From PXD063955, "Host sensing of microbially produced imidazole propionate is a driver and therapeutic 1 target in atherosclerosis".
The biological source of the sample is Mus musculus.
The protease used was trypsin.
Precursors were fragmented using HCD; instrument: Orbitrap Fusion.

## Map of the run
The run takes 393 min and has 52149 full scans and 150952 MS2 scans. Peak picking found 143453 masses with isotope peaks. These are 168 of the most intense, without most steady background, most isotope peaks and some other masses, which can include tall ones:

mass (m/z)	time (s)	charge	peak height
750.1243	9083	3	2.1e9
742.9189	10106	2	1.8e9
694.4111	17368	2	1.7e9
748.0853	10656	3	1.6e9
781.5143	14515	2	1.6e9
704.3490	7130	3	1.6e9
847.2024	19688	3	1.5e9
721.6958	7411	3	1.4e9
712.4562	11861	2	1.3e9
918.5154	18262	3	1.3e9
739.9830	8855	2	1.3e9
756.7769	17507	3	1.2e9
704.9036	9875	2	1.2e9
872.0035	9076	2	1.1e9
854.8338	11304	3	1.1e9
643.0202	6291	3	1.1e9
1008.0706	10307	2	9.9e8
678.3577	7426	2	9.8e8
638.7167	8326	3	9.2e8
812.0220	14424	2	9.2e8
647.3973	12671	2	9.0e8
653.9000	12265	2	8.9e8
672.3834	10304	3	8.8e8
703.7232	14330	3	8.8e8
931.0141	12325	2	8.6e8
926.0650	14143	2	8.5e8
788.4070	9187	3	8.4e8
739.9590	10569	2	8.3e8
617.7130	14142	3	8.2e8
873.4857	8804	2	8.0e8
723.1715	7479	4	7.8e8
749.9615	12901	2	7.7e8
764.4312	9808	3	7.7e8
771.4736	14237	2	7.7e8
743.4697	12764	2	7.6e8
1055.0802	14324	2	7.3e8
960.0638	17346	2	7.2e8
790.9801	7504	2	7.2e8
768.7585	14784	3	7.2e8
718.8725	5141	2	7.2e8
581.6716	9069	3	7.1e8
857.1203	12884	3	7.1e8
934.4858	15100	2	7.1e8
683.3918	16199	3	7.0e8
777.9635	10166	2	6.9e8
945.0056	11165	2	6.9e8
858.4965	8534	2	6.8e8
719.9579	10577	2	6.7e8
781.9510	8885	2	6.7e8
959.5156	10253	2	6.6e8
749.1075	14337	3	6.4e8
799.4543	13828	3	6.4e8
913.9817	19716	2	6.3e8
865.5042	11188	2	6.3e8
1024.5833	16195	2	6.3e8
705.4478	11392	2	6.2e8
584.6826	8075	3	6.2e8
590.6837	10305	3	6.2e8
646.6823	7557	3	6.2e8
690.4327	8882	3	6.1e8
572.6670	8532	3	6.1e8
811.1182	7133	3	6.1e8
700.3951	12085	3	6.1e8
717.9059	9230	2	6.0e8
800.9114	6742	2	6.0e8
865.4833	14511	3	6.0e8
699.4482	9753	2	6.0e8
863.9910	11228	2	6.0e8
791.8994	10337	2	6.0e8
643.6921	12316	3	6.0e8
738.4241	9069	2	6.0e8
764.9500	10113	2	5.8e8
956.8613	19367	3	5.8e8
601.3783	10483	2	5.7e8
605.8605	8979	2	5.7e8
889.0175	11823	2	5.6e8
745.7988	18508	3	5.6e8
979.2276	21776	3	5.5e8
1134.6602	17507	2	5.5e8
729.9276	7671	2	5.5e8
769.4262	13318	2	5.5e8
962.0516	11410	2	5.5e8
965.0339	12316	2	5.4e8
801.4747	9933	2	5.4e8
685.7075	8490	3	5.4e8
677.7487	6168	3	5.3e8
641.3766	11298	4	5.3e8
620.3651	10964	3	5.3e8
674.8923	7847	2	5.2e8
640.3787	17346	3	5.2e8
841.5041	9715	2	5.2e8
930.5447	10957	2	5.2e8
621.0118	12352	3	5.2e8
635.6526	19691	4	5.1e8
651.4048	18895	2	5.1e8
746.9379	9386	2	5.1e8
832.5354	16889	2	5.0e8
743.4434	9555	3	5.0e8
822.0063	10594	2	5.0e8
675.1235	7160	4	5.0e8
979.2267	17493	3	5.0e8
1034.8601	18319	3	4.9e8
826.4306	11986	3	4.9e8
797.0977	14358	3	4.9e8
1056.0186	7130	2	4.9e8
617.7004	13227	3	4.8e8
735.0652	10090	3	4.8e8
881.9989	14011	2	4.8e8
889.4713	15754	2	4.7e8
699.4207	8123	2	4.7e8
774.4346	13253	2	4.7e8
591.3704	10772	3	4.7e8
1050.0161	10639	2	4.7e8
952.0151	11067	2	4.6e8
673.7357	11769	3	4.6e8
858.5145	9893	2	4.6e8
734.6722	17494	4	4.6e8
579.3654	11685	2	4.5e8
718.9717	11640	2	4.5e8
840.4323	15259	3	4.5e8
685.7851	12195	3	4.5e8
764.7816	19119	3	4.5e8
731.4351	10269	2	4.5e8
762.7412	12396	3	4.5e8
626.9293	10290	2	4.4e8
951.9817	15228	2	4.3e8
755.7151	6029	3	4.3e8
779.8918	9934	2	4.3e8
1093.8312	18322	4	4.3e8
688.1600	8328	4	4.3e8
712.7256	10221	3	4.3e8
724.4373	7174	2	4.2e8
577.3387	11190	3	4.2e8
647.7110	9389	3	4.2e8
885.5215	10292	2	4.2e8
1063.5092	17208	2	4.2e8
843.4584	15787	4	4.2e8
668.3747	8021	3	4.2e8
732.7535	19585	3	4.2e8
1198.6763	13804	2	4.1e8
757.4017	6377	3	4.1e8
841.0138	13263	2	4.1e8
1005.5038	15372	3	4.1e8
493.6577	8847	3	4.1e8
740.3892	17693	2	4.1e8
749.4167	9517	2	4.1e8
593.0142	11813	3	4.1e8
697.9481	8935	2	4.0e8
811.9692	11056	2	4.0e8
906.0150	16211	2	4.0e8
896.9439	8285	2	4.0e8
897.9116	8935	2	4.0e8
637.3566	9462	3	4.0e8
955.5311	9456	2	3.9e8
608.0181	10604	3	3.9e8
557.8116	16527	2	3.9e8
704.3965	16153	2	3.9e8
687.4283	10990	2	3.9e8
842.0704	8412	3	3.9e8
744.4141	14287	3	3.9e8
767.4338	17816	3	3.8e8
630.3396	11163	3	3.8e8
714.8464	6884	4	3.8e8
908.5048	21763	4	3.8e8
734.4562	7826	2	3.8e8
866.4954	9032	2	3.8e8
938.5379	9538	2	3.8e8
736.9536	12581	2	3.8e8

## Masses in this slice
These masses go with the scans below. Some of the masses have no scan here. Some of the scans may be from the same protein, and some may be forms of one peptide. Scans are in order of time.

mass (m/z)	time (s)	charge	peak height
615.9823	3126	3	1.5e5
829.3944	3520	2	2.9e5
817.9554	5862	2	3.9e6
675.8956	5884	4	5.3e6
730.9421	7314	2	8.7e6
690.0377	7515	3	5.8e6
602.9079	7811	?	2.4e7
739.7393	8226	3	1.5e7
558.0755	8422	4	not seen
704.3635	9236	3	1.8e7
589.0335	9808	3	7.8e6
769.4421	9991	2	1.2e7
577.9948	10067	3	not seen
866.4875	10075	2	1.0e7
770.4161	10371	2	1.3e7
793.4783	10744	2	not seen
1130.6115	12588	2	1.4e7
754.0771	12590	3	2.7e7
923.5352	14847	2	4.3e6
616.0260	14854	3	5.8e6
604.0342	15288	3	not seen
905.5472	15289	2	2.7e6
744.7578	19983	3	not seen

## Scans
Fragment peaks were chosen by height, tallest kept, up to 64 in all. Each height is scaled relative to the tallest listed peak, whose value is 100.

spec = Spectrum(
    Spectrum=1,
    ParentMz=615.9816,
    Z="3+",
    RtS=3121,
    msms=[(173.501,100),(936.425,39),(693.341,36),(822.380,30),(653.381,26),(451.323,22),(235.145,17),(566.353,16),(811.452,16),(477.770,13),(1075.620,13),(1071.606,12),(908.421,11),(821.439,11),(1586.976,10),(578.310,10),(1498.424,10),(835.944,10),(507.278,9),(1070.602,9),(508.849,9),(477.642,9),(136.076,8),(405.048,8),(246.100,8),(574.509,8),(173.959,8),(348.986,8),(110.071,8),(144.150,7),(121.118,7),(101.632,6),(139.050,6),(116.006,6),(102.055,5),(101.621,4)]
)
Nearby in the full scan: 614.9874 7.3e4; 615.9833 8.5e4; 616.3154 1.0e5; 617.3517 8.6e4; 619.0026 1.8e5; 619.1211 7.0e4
Fragment annotation: y1 +K[+304.2071] = 451.32, y2 +D = 566.35, y3 +S = 653.38, y5 +SA = 811.45, b2 +[+304.2071]-SD = 507.28, b3 +A = 578.31, b4 +D = 693.34, b5 +E = 822.38, b6 +N = 936.43, imm E = 102.06
Best hit: [+304.2071]-SDADENVSASDK[+304.2071] (confidence 0.99)

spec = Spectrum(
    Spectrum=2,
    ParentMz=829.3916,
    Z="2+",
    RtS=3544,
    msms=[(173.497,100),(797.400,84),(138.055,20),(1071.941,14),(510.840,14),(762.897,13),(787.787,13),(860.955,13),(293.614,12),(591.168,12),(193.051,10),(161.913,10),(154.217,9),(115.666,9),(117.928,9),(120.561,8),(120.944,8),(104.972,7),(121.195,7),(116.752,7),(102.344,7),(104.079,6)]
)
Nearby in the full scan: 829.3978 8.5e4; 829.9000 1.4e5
Fragment annotation: -
Best hit: unidentified

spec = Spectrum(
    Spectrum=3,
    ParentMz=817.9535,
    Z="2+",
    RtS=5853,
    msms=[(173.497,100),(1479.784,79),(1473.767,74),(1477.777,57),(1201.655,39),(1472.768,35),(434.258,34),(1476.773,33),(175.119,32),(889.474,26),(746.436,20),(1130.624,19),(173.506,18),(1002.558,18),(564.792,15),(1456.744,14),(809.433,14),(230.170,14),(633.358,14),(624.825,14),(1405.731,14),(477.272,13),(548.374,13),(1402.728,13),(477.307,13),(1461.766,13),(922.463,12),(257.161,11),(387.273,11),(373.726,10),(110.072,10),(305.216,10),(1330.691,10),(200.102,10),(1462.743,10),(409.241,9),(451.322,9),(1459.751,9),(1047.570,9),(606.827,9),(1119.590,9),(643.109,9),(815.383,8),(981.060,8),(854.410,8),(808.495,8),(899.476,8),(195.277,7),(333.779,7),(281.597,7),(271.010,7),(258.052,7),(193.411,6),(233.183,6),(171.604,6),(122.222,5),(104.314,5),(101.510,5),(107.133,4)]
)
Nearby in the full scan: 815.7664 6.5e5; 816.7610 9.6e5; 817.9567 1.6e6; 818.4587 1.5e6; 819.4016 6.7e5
Fragment annotation: y1 +R = 175.12, y3 +IV = 387.27, y8 = 889.47, y9 +L = 1002.56, y10 +Q = 1130.62, y11 +A = 1201.66, b1 +[+304.2071]-E = 434.26, b3 +AQ = 633.36, b4 +L = 746.44, b8 = 1119.59, y2-NH3 = 257.16, p-NH3++ = 809.43, whole tag = 305.22
Best hit: [+304.2071]-EAQLASSQEIVR (confidence 0.99)

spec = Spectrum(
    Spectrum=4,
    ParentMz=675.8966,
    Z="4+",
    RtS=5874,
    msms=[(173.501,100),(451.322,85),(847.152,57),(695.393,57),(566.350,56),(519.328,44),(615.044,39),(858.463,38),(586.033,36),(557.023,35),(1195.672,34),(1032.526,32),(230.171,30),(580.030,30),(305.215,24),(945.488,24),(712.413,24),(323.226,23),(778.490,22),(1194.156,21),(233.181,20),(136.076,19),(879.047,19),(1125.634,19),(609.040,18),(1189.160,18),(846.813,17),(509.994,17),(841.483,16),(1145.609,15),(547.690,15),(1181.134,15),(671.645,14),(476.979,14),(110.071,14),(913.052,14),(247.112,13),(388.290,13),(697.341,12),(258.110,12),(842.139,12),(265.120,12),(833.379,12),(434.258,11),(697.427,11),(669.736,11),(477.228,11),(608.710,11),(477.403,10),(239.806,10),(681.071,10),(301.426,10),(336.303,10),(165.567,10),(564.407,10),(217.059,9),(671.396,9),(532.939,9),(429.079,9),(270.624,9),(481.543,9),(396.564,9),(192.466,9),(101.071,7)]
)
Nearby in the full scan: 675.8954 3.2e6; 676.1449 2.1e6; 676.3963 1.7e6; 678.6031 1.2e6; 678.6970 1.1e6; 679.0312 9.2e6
Fragment annotation: y1 +K[+304.2071] = 451.32, y2 +D = 566.35, y3 +E = 695.39, y4 +Y = 858.46, y5 +S = 945.49, y6 +S = 1032.53, y7 +L = 1145.61, b5++ = 778.49, b5+++ = 519.33, b6+++ +L = 557.02, b7+++ +S = 586.03, b8+++ +S = 615.04, b10+++ +YE = 712.41, b11++ +D = 1125.63, b8-H2O++ = 913.05, p-H2O++++ = 671.40, p-NH3++++ = 671.65, int(EQ) = 258.11, imm Q = 101.07, imm Y = 136.08, whole tag = 305.22
Best hit: [+304.2071]-K[+304.2071]K[+304.2071]EEQLSSYEDK[+304.2071] (confidence 0.99)

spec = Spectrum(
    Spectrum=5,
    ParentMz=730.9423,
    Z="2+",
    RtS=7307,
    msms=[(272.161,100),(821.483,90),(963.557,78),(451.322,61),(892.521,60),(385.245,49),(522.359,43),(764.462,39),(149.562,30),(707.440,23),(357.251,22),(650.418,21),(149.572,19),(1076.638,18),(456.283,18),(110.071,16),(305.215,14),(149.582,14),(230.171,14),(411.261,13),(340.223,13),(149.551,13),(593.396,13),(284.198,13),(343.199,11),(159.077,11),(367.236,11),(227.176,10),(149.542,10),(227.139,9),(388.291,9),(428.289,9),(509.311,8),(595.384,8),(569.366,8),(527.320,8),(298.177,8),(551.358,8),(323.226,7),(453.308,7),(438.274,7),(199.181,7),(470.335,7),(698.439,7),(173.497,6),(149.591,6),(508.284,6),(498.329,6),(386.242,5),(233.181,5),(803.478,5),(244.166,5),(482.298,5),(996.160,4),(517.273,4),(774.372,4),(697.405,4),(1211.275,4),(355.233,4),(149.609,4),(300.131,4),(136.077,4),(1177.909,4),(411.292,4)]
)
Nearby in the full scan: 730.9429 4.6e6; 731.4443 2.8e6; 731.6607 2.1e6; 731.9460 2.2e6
Fragment annotation: y1 +K[+304.2071] = 451.32, y2 +A = 522.36, y3 +A = 593.40, y4 +G = 650.42, y5 +G = 707.44, y6 +G = 764.46, y7 +G = 821.48, y8 +A = 892.52, y9 +A = 963.56, y10 +I = 1076.64, b2 +TG = 159.08, b3 +L = 272.16, b4 +L = 385.25, b5 +I = 498.33, b6 +A = 569.37, b4-H2O = 367.24, b6-H2O = 551.36, a3 = 244.17, a4 = 357.25, a5 = 470.34, int(LL-CO) = 199.18, int(LL) = 227.18, int(GLL) = 284.20, whole tag = 305.22
Best hit: TGLLIAAGGGGAAK[+304.2071] (confidence 0.99)

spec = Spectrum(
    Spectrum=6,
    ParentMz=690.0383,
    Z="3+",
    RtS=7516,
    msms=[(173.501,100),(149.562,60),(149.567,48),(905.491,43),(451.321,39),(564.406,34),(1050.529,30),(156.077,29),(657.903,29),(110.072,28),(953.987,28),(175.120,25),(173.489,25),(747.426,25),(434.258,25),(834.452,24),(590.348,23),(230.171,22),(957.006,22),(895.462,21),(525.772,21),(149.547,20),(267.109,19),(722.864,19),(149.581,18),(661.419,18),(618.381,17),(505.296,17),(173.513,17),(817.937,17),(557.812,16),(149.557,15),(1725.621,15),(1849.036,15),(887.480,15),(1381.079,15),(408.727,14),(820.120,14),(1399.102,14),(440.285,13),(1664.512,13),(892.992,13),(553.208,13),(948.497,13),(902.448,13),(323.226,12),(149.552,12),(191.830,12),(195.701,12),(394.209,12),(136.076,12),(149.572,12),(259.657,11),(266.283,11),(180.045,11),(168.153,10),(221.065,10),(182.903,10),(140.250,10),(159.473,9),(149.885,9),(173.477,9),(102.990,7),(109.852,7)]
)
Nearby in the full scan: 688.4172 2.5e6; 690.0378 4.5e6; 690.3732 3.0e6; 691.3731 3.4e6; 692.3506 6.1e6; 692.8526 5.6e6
Fragment annotation: -
Best hit: no peptide assigned

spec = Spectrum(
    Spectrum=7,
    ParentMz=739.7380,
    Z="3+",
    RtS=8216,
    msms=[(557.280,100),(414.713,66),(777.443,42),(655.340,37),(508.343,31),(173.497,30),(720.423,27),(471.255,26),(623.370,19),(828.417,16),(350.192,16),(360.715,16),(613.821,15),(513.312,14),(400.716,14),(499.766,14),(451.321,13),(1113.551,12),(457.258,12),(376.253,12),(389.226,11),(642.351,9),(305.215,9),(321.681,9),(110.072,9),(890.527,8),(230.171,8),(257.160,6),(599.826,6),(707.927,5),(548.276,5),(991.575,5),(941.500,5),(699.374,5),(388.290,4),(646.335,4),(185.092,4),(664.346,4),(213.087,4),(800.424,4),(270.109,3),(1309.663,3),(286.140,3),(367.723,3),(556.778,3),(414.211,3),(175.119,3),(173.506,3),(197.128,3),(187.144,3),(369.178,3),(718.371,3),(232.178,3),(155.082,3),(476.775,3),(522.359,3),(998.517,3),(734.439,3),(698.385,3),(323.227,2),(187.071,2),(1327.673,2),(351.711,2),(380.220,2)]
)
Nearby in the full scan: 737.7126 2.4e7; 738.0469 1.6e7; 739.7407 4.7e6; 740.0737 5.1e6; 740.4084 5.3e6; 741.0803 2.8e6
Fragment annotation: y1 +K[+304.2071] = 451.32, y2 +G = 508.34, y3 +D = 623.37, y4 +P = 720.42, y4++ = 360.72, y5 +G = 777.44, y5++ = 389.23, y6 +L = 890.53, y7 +T = 991.58, b1 +[+304.2071]-A = 376.25, b2 +H = 513.31, b2++ = 257.16, b3 +E = 642.35, b3++ = 321.68, b4 +G = 699.37, b4++ = 350.19, b5 +E = 828.42, b5++ = 414.71, b6 +I = 941.50, b6++ = 471.26, b7 +G = 998.52, b7++ = 499.77, b8 +D = 1113.55, b8++ = 557.28, b9++ +L = 613.82, b10 +T = 1327.67, b10++ = 664.35, y4-H2O++ = 351.71, y5-H2O++ = 380.22, b8-H2O++ = 548.28, b10-H2O = 1309.66, b10-H2O++ = 655.34, a5 = 800.42, int(GP) = 155.08, int(PD-CO) = 185.09, int(EG) = 187.07, int(PD) = 213.09, int(GPD) = 270.11, int(IGD) = 286.14, imm H = 110.07, whole tag = 305.22
Best hit: [+304.2071]-AHEGEIGDLTLGPDGK[+304.2071] (confidence 0.99)

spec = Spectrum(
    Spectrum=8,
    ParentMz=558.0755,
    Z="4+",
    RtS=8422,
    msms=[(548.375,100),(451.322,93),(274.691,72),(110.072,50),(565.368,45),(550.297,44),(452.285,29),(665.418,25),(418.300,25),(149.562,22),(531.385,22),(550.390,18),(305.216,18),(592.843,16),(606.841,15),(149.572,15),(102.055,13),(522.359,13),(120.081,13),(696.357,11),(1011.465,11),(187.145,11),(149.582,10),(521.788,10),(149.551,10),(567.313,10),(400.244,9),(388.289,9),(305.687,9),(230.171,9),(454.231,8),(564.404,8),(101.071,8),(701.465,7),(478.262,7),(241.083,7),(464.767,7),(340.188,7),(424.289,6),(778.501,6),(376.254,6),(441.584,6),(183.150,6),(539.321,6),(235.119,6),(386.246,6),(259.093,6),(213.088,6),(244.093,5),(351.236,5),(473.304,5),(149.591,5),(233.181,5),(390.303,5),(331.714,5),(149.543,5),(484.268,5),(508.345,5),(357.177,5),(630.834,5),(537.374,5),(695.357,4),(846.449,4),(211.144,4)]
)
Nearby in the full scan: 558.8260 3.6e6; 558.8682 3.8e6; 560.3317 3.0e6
Fragment annotation: y1 +K[+304.2071] = 451.32, y2 +V = 550.39, y3 +D = 665.42, y4 +I = 778.50, b1 +[+304.2071]-F = 452.29, b2 +I = 565.37, b4++ +PH = 400.24, b5++ +E = 464.77, b6++ +N = 521.79, b7++ +G = 550.30, b8++ +I = 606.84, b10+++ +HT = 484.27, a1 = 424.29, a2 = 537.37, imm E = 102.06, imm H = 110.07, imm F = 120.08, whole tag = 305.22
Best hit: [+304.2071]-FIPHENGIHTIDVK[+304.2071] isolated at M+1 (confidence 0.90)

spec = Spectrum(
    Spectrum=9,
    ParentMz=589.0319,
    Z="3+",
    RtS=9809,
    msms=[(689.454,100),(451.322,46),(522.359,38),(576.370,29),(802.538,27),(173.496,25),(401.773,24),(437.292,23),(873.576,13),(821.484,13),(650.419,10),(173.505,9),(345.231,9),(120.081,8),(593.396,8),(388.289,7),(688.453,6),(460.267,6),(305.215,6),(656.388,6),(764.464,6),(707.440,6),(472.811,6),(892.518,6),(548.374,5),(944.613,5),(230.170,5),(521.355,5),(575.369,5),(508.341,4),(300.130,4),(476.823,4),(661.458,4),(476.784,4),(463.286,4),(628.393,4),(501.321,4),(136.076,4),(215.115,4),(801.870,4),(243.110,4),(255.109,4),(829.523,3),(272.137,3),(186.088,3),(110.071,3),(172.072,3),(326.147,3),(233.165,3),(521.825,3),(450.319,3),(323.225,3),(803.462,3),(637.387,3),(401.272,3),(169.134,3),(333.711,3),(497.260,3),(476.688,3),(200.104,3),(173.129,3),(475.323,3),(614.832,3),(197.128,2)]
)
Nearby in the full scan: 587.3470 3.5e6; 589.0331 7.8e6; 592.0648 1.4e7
Compared with scan 5, the neutral mass is about 304.20 Da heavier. Shared peaks include that scan's y1, y2, y3, y4, y5, y6, y7 and y8. Shifted by that mass: scan 5's b2 to 463.29, b3 to 576.37, b4 to 689.45, b5 to 802.54, b6 to 873.58.
Fragment annotation: y1 +K[+304.2071] = 451.32, y2 +A = 522.36, y3 +A = 593.40, y4 +G = 650.42, y5 +G = 707.44, y6 +G = 764.46, y7 +G = 821.48, y8 +A = 892.52, b2 +[+304.2071]-TG = 463.29, b3 +L = 576.37, b4 +L = 689.45, b5 +I = 802.54, b6 +A = 873.58, b7 +A = 944.61, a3 = 548.37, a4 = 661.46, int(GGG) = 172.07, int(AGG) = 186.09, int(AAG) = 200.10, int(AGGG) = 243.11, whole tag = 305.22
Best hit: [+304.2071]-TGLLIAAGGGGAAK[+304.2071] (confidence 0.99)

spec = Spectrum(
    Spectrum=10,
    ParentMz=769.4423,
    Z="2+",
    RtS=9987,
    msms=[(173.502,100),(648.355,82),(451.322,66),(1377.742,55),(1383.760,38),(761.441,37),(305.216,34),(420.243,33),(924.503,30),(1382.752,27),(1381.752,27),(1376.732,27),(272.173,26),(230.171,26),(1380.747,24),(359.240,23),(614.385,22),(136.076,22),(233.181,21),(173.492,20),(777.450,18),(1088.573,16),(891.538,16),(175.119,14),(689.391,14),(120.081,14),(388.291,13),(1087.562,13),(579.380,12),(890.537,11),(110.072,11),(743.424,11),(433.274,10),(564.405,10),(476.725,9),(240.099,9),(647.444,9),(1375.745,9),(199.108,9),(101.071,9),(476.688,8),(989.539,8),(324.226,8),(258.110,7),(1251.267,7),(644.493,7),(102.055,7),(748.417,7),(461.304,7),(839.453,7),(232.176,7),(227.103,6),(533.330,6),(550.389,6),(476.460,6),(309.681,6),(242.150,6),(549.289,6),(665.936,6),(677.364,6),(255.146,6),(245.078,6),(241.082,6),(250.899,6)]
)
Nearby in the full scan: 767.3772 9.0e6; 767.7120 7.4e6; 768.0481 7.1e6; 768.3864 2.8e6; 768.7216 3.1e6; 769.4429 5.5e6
Fragment annotation: y1 +K[+304.2071] = 451.32, y2 +Y = 614.39, y3 +Y = 777.45, y4 +I = 890.54, b1 +[+304.2071]-D = 420.24, b2 +L = 533.33, b3 +D = 648.36, b4 +I = 761.44, b5 +Y = 924.50, b6 +Y = 1087.56, b4-H2O = 743.42, imm Y = 136.08, whole tag = 305.22, b6 13C = 1088.57
Best hit: [+304.2071]-DLDIYYK[+304.2071] (confidence 0.95)

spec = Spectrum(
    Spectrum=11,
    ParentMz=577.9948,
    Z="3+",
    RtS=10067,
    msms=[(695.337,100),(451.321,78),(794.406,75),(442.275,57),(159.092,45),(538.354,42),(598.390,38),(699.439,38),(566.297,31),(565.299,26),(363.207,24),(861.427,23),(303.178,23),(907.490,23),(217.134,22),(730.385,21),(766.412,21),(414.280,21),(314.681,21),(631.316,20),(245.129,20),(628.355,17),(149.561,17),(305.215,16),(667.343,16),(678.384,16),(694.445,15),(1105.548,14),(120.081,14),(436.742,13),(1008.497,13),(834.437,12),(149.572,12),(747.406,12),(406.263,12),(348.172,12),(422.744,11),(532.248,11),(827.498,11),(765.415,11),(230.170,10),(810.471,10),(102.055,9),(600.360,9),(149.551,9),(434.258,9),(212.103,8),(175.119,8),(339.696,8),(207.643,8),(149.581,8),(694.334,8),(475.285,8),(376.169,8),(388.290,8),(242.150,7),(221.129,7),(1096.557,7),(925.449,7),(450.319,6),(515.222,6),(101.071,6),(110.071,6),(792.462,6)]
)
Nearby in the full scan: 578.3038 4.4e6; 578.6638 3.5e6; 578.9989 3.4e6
Fragment annotation: y1 +K[+304.2071] = 451.32, y2 +S = 538.35, y4 +GV = 694.45, b1 +[+304.2071]-E = 434.26, b2 +M = 565.30, b3 +I = 678.38, b4 +S = 765.42, b5 +C[+57.0215] = 925.45, b4-H2O = 747.41, a1 = 406.26, imm E = 102.06, whole tag = 305.22
Best hit: [+304.2071]-EMISC[+57.0215]LGVSK[+304.2071] (confidence 0.99)

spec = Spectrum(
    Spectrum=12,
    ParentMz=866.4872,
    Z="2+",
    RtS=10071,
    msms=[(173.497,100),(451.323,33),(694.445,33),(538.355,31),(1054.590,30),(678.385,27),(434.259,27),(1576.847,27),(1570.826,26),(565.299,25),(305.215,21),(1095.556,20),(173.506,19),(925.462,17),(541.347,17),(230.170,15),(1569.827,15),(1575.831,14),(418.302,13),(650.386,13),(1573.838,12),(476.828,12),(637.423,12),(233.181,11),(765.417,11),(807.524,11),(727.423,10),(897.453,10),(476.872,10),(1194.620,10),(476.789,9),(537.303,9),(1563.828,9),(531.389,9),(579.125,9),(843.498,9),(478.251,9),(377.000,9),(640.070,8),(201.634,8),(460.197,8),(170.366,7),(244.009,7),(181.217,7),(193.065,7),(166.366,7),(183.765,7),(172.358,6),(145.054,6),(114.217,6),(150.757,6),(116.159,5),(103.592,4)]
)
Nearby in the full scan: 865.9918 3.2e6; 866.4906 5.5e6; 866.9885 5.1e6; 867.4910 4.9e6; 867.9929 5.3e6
The same neutral mass as scan 11, at another charge and at about the same time. Shared peaks include that scan's b1, b2, b3, b4, y1, y2 and y4.
Fragment annotation: y1 +K[+304.2071] = 451.32, y2 +S = 538.36, y3 +V = 637.42, y4 +G = 694.45, y5 +L = 807.52, y7 +SC[+57.0215] = 1054.59, b1 +[+304.2071]-E = 434.26, b2 +M = 565.30, b3 +I = 678.39, b4 +S = 765.42, b7 +C[+57.0215]LG = 1095.56, b8 +V = 1194.62, a2 = 537.30, a3 = 650.39, whole tag = 305.22
Best hit: [+304.2071]-EMISC[+57.0215]LGVSK[+304.2071] (confidence 0.99)

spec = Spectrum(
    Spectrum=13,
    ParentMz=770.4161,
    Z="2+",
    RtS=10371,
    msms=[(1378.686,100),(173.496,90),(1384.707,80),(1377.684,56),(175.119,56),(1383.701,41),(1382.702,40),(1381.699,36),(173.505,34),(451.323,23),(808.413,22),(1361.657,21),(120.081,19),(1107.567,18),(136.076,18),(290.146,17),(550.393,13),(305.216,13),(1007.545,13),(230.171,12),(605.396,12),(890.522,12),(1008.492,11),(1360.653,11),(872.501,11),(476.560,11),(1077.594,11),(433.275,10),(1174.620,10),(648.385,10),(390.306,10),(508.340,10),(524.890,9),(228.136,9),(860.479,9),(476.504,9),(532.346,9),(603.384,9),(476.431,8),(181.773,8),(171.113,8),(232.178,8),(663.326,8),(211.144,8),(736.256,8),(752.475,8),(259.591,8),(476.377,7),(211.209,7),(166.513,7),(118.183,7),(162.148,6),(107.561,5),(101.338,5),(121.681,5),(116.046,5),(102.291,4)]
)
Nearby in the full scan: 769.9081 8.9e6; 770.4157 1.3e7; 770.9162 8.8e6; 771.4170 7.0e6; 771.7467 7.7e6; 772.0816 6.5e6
Fragment annotation: y1 +R = 175.12, y6 = 808.41, y8 +AE = 1008.49, y9 +V = 1107.57, b1 +[+304.2071]-Q = 433.28, b2 +V = 532.35, b3 +A = 603.38, b5 +EQ = 860.48, b6 +F = 1007.55, y5-NH3 = 663.33, imm F = 120.08, whole tag = 305.22
Best hit: [+304.2071]-QVAEQFLNMR (confidence 0.99)

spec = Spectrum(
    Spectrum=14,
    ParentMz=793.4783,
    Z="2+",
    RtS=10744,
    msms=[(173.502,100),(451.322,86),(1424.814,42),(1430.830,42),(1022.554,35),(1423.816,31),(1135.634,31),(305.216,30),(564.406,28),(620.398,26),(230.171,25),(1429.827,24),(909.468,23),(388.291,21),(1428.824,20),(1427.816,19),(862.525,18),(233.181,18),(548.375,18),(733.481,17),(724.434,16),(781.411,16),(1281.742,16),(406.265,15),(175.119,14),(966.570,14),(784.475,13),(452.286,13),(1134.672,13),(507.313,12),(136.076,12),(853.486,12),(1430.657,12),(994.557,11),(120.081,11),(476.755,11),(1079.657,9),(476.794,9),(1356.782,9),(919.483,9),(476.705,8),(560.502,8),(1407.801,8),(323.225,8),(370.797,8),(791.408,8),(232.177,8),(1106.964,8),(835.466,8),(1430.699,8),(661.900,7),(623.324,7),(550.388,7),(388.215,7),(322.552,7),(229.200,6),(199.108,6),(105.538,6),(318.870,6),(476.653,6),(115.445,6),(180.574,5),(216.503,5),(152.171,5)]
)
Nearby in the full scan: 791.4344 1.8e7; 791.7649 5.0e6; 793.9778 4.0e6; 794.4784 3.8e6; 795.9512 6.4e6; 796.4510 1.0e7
Fragment annotation: y1 +K[+304.2071] = 451.32, y2 +L = 564.41, y3 +C[+57.0215] = 724.43, y4 +E = 853.49, y5 +I = 966.57, y6 +I = 1079.66, b1 +[+304.2071]-T = 406.27, b2 +T = 507.31, b3 +I = 620.40, b4 +I = 733.48, b5 +E = 862.53, b6 +C[+57.0215] = 1022.55, b7 +L = 1135.63, y4-H2O = 835.47, a6 = 994.56, p-H2O++ = 784.48, whole tag = 305.22
Best hit: [+304.2071]-TTIIEC[+57.0215]LK[+304.2071] (confidence 0.99)

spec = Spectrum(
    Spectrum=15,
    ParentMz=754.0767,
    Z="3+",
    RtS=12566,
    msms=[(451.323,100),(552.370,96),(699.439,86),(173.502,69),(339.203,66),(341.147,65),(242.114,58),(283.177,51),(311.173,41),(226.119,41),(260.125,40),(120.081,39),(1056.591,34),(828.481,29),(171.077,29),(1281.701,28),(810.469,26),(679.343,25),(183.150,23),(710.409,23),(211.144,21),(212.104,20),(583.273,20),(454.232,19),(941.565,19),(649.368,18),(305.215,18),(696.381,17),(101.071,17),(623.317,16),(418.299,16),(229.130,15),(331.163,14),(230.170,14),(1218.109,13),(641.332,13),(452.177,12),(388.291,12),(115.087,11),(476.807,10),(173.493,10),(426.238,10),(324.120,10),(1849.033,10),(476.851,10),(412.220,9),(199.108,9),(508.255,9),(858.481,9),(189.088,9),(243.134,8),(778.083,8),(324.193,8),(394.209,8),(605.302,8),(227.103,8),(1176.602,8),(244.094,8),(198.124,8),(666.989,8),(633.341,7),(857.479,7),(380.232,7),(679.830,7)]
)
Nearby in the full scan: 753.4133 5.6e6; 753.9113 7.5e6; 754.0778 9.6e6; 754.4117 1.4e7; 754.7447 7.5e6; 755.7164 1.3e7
Fragment annotation: y1 +K[+304.2071] = 451.32, y2 +T = 552.37, y3 +F = 699.44, y4 +E = 828.48, y5 +L = 941.57, y6 +D = 1056.59, y8 +PQ = 1281.70, b2 +TS = 189.09, b3 +A = 260.13, b4 +A = 331.16, b8 = 641.33, y4-H2O = 810.47, y9-H2O++ = 696.38, b2-H2O = 171.08, b3-H2O = 242.11, b8-H2O = 623.32, int(PL-CO) = 183.15, int(QP-CO) = 198.12, int(PL) = 211.14, int(PGG) = 212.10, int(QP) = 226.12, int(LE) = 243.13, int(QD) = 244.09, int(PGGV) = 311.17, int(PLQ) = 339.20, int(PQD) = 341.15, int(PQDL) = 454.23, int(PQDLE) = 583.27, int(PLQPQD) = 679.34, imm Q = 101.07, imm F = 120.08, whole tag = 305.22
Best hit: TSAAPGGVPLQPQDLEFTK[+304.2071] (confidence 0.99)

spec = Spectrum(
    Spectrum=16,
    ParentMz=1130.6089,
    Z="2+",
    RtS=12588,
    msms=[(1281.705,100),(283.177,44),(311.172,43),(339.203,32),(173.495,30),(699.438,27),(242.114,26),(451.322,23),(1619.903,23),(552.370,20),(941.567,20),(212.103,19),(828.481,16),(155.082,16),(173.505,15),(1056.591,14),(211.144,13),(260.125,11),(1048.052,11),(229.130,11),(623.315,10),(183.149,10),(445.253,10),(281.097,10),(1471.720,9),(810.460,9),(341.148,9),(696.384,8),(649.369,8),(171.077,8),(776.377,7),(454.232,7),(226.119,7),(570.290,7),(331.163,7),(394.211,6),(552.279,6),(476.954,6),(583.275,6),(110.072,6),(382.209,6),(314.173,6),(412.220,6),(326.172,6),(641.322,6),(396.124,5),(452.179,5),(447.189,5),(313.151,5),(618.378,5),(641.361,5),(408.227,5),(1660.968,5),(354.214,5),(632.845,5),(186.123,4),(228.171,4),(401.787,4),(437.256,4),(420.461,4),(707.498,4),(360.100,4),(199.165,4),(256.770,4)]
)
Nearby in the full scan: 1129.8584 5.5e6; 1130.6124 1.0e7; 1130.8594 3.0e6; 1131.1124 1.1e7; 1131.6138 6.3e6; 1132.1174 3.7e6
The same neutral mass as scan 15, in a different charge state and at about the same time. Recurring here: scan 15's b8, y1, y2, y3, y4, y5, y6 and y8.
Fragment annotation: y1 +K[+304.2071] = 451.32, y2 +T = 552.37, y3 +F = 699.44, y4 +E = 828.48, y5 +L = 941.57, y6 +D = 1056.59, y8 +PQ = 1281.71, y11 +PLQ = 1619.90, y11++ = 810.46, b3 +TSA = 260.13, b4 +A = 331.16, b8 = 641.32, y9-H2O++ = 696.38, b2-H2O = 171.08, b3-H2O = 242.11, b4-H2O = 313.15, b8-H2O = 623.32, int(PG) = 155.08, int(PL-CO) = 183.15, int(PL) = 211.14, int(PGG) = 212.10, int(QP) = 226.12, int(PGGV) = 311.17, int(PLQ) = 339.20, int(PQD) = 341.15, int(PGGVP) = 408.23, int(PQDL) = 454.23, int(PQDLE) = 583.28
Best hit: TSAAPGGVPLQPQDLEFTK[+304.2071] (confidence 0.99)

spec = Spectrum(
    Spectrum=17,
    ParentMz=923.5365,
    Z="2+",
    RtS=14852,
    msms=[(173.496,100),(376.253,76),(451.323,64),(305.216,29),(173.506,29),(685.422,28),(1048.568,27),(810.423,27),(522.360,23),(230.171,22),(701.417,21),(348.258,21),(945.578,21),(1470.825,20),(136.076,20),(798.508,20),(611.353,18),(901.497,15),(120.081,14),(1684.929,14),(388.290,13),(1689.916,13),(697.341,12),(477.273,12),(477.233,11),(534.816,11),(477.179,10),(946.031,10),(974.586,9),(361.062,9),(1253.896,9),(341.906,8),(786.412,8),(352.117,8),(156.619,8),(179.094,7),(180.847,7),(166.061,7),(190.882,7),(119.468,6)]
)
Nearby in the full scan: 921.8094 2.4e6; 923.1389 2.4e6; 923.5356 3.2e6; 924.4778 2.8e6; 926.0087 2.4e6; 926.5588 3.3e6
Fragment annotation: y1 +K[+304.2071] = 451.32, y2 +A = 522.36, y3 +Y = 685.42, y4 +L = 798.51, y5 +F = 945.58, y10 = 1470.83, b1 +[+304.2071]-A = 376.25, b4 +PID = 701.42, b6 +EA = 901.50, b7 +F = 1048.57, a1 = 348.26, imm F = 120.08, imm Y = 136.08, whole tag = 305.22
Best hit: [+304.2071]-APIDEAFLYAK[+304.2071] (confidence 0.99)

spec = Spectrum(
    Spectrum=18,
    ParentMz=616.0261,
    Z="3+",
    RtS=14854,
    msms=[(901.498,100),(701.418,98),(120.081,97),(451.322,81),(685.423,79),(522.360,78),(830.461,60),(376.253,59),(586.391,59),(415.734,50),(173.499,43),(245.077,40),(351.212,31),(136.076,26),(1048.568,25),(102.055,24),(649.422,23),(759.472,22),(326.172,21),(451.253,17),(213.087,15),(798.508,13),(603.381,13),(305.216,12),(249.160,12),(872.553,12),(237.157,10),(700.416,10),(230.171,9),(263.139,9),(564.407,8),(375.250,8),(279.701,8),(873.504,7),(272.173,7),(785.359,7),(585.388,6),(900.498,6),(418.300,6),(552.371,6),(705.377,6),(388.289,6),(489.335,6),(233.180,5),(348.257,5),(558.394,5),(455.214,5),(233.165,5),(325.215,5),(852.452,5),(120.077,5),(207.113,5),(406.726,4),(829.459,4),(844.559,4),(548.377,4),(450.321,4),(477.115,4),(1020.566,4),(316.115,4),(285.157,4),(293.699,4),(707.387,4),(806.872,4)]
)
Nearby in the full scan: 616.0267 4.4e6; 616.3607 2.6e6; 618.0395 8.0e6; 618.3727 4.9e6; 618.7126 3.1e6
The same neutral mass as scan 17, at another charge and at about the same time. The peaks in common include scan 17's b1, b4, b6, b7, y1, y2, y3 and y4.
Fragment annotation: y1 +K[+304.2071] = 451.32, y2 +A = 522.36, y3 +Y = 685.42, y4 +L = 798.51, b1 +[+304.2071]-A = 376.25, b3 +PI = 586.39, b4 +D = 701.42, b5 +E = 830.46, b6 +A = 901.50, b7 +F = 1048.57, a1 = 348.26, a3 = 558.39, a6 = 873.50, a7 = 1020.57, int(DE) = 245.08, int(DEA) = 316.12, int(PID) = 326.17, int(PIDE) = 455.21, imm E = 102.06, imm F = 120.08, imm Y = 136.08, whole tag = 305.22
Best hit: [+304.2071]-APIDEAFLYAK[+304.2071] (confidence 0.99)

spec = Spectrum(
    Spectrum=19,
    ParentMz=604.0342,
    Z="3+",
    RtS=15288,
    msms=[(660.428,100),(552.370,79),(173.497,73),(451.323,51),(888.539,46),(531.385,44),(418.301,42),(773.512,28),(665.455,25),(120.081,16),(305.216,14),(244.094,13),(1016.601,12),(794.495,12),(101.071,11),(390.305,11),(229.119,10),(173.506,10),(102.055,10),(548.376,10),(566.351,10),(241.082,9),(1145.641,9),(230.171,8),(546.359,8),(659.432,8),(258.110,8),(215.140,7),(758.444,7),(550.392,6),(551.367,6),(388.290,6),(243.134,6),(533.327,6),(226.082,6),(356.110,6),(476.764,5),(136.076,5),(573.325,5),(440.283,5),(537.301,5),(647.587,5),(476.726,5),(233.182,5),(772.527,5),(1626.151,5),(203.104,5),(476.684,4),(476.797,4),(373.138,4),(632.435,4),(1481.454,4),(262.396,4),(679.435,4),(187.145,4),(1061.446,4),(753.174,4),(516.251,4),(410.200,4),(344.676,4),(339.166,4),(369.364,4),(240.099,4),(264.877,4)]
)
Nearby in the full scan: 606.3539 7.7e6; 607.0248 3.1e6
Fragment annotation: y1 +K[+304.2071] = 451.32, y2 +T = 552.37, y3 +L = 665.46, y4 +E = 794.50, b1 +[+304.2071]-I = 418.30, b2 +L = 531.39, b3 +E = 660.43, b4 +L = 773.51, b5 +D = 888.54, b6 +Q = 1016.60, b7 +E = 1145.64, a1 = 390.31, a3 = 632.44, int(LT-CO) = 187.15, int(LT) = 215.14, int(LD) = 229.12, int(QE-H2O) = 240.10, int(LE) = 243.13, int(DQ) = 244.09, int(QE) = 258.11, int(DQE) = 373.14, imm Q = 101.07, imm E = 102.06, whole tag = 305.22
Best hit: [+304.2071]-ILELDQELTK[+304.2071] (confidence 0.99)

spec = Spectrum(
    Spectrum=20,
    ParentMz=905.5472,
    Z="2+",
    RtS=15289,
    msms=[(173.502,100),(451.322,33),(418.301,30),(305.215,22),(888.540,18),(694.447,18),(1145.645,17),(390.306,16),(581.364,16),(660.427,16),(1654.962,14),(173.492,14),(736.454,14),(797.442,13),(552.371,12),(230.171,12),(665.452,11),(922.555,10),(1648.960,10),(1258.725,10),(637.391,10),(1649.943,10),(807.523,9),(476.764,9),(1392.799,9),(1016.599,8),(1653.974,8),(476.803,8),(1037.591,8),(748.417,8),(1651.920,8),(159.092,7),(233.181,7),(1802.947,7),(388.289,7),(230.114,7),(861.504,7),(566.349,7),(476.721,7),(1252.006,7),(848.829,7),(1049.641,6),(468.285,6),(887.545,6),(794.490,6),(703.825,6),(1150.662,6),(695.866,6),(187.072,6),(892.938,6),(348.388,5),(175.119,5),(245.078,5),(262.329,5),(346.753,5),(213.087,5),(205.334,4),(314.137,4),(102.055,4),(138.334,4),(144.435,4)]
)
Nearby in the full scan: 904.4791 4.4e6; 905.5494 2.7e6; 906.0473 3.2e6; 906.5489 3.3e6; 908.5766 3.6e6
Same neutral mass as scan 19, in a different charge state and at about the same time. Recurring here: that scan's b3, b5, b6, b7, y1, y2, y3 and y4.
Fragment annotation: y1 +K[+304.2071] = 451.32, y2 +T = 552.37, y3 +L = 665.45, y4 +E = 794.49, y5 +Q = 922.56, y6 +D = 1037.59, y7 +L = 1150.66, y9 +LE = 1392.80, b1 +[+304.2071]-I = 418.30, b3 +LE = 660.43, b5 +LD = 888.54, b6 +Q = 1016.60, b7 +E = 1145.65, b8 +L = 1258.73, a1 = 390.31, imm E = 102.06, whole tag = 305.22
Best hit: [+304.2071]-ILELDQELTK[+304.2071] (confidence 0.99)

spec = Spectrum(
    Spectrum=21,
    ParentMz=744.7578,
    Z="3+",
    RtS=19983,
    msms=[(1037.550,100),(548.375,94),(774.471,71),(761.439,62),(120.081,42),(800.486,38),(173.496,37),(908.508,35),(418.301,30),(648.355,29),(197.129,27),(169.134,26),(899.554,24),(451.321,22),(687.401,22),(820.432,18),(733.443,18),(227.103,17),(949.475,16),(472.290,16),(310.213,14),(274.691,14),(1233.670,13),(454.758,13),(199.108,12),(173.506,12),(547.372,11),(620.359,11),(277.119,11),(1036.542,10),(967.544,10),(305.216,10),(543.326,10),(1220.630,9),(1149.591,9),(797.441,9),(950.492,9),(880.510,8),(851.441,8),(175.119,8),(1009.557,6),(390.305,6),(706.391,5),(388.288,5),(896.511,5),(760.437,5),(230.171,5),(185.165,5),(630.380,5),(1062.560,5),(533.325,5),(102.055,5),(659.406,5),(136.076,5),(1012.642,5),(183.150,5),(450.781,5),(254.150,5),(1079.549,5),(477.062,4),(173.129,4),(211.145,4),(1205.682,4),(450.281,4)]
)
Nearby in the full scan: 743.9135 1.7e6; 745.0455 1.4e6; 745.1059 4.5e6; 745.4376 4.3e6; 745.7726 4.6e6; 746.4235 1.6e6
Fragment annotation: y1 +R = 175.12, y4 +PLS = 472.29, y5 +A = 543.33, y6 +Y = 706.39, y7 +N = 820.43, y8 +E = 949.48, y9 +L = 1062.56, y10 +S = 1149.59, y11 +A = 1220.63, b1 +[+304.2071]-L = 418.30, b3 +PN[+0.9840] = 630.38, b4 +G = 687.40, b5 +L = 800.49, b6 +V = 899.55, b7 +I = 1012.64, a1 = 390.31, a4 = 659.41, imm E = 102.06, imm Y = 136.08, whole tag = 305.22
Best hit: [+304.2071]-LPN[+0.9840]GLVIASLENYAPLSR (confidence 0.98)

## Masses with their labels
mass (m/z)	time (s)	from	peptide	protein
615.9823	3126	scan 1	[+304.2071]-SDADENVSASDK[+304.2071]	Rad50
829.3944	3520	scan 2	unlabelled	-
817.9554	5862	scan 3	[+304.2071]-EAQLASSQEIVR	Rad50
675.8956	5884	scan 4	[+304.2071]-K[+304.2071]K[+304.2071]EEQLSSYEDK[+304.2071]	Rad50
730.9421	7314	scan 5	TGLLIAAGGGGAAK[+304.2071]	Preb
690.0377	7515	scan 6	unlabelled	-
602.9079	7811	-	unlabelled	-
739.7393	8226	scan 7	[+304.2071]-AHEGEIGDLTLGPDGK[+304.2071]	Preb
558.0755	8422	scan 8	[+304.2071]-FIPHENGIHTIDVK[+304.2071] isolated at M+1	Flnb
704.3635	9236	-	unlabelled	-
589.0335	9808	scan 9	[+304.2071]-TGLLIAAGGGGAAK[+304.2071]	Preb
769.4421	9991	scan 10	[+304.2071]-DLDIYYK[+304.2071]	Rad50 (or a close relative)
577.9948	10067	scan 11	[+304.2071]-EMISC[+57.0215]LGVSK[+304.2071]	Rad50
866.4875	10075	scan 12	[+304.2071]-EMISC[+57.0215]LGVSK[+304.2071]	Rad50
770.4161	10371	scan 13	[+304.2071]-QVAEQFLNMR	Uqcrc2
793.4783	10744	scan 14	[+304.2071]-TTIIEC[+57.0215]LK[+304.2071]	Rad50
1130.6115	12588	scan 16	TSAAPGGVPLQPQDLEFTK[+304.2071]	Uqcrc2
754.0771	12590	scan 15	TSAAPGGVPLQPQDLEFTK[+304.2071]	Uqcrc2
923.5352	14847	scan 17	[+304.2071]-APIDEAFLYAK[+304.2071]	Xpnpep3
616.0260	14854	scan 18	[+304.2071]-APIDEAFLYAK[+304.2071]	Xpnpep3
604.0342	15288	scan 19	[+304.2071]-ILELDQELTK[+304.2071]	Rad50
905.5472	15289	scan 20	[+304.2071]-ILELDQELTK[+304.2071]	Rad50
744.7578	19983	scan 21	[+304.2071]-LPN[+0.9840]GLVIASLENYAPLSR	Uqcrc2

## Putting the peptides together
- Scans 1, 3, 4, 10, 11, 12, 14, 19 and 20: 7 peptides of DNA repair protein RAD50 (Rad50, P70388). These scans cover residues 43-50, 139-148, 231-242, 474-483, 617-628, 1120-1126 and 1167-1178 of its 1312 residues. 1 of the peptides could also come from a close relative.
- Scans 5, 7 and 9: 2 peptides of Guanine nucleotide-exchange factor SEC12 (Preb, Q9WUQ2). These scans cover residues 25-38 and 194-209 of its 417 residues.
- Scans 13, 15, 16 and 21: 3 peptides of Cytochrome b-c1 complex subunit 2, mitochondrial (Uqcrc2, Q9DB77). These scans cover residues 24-60 and 232-241 of its 453 residues.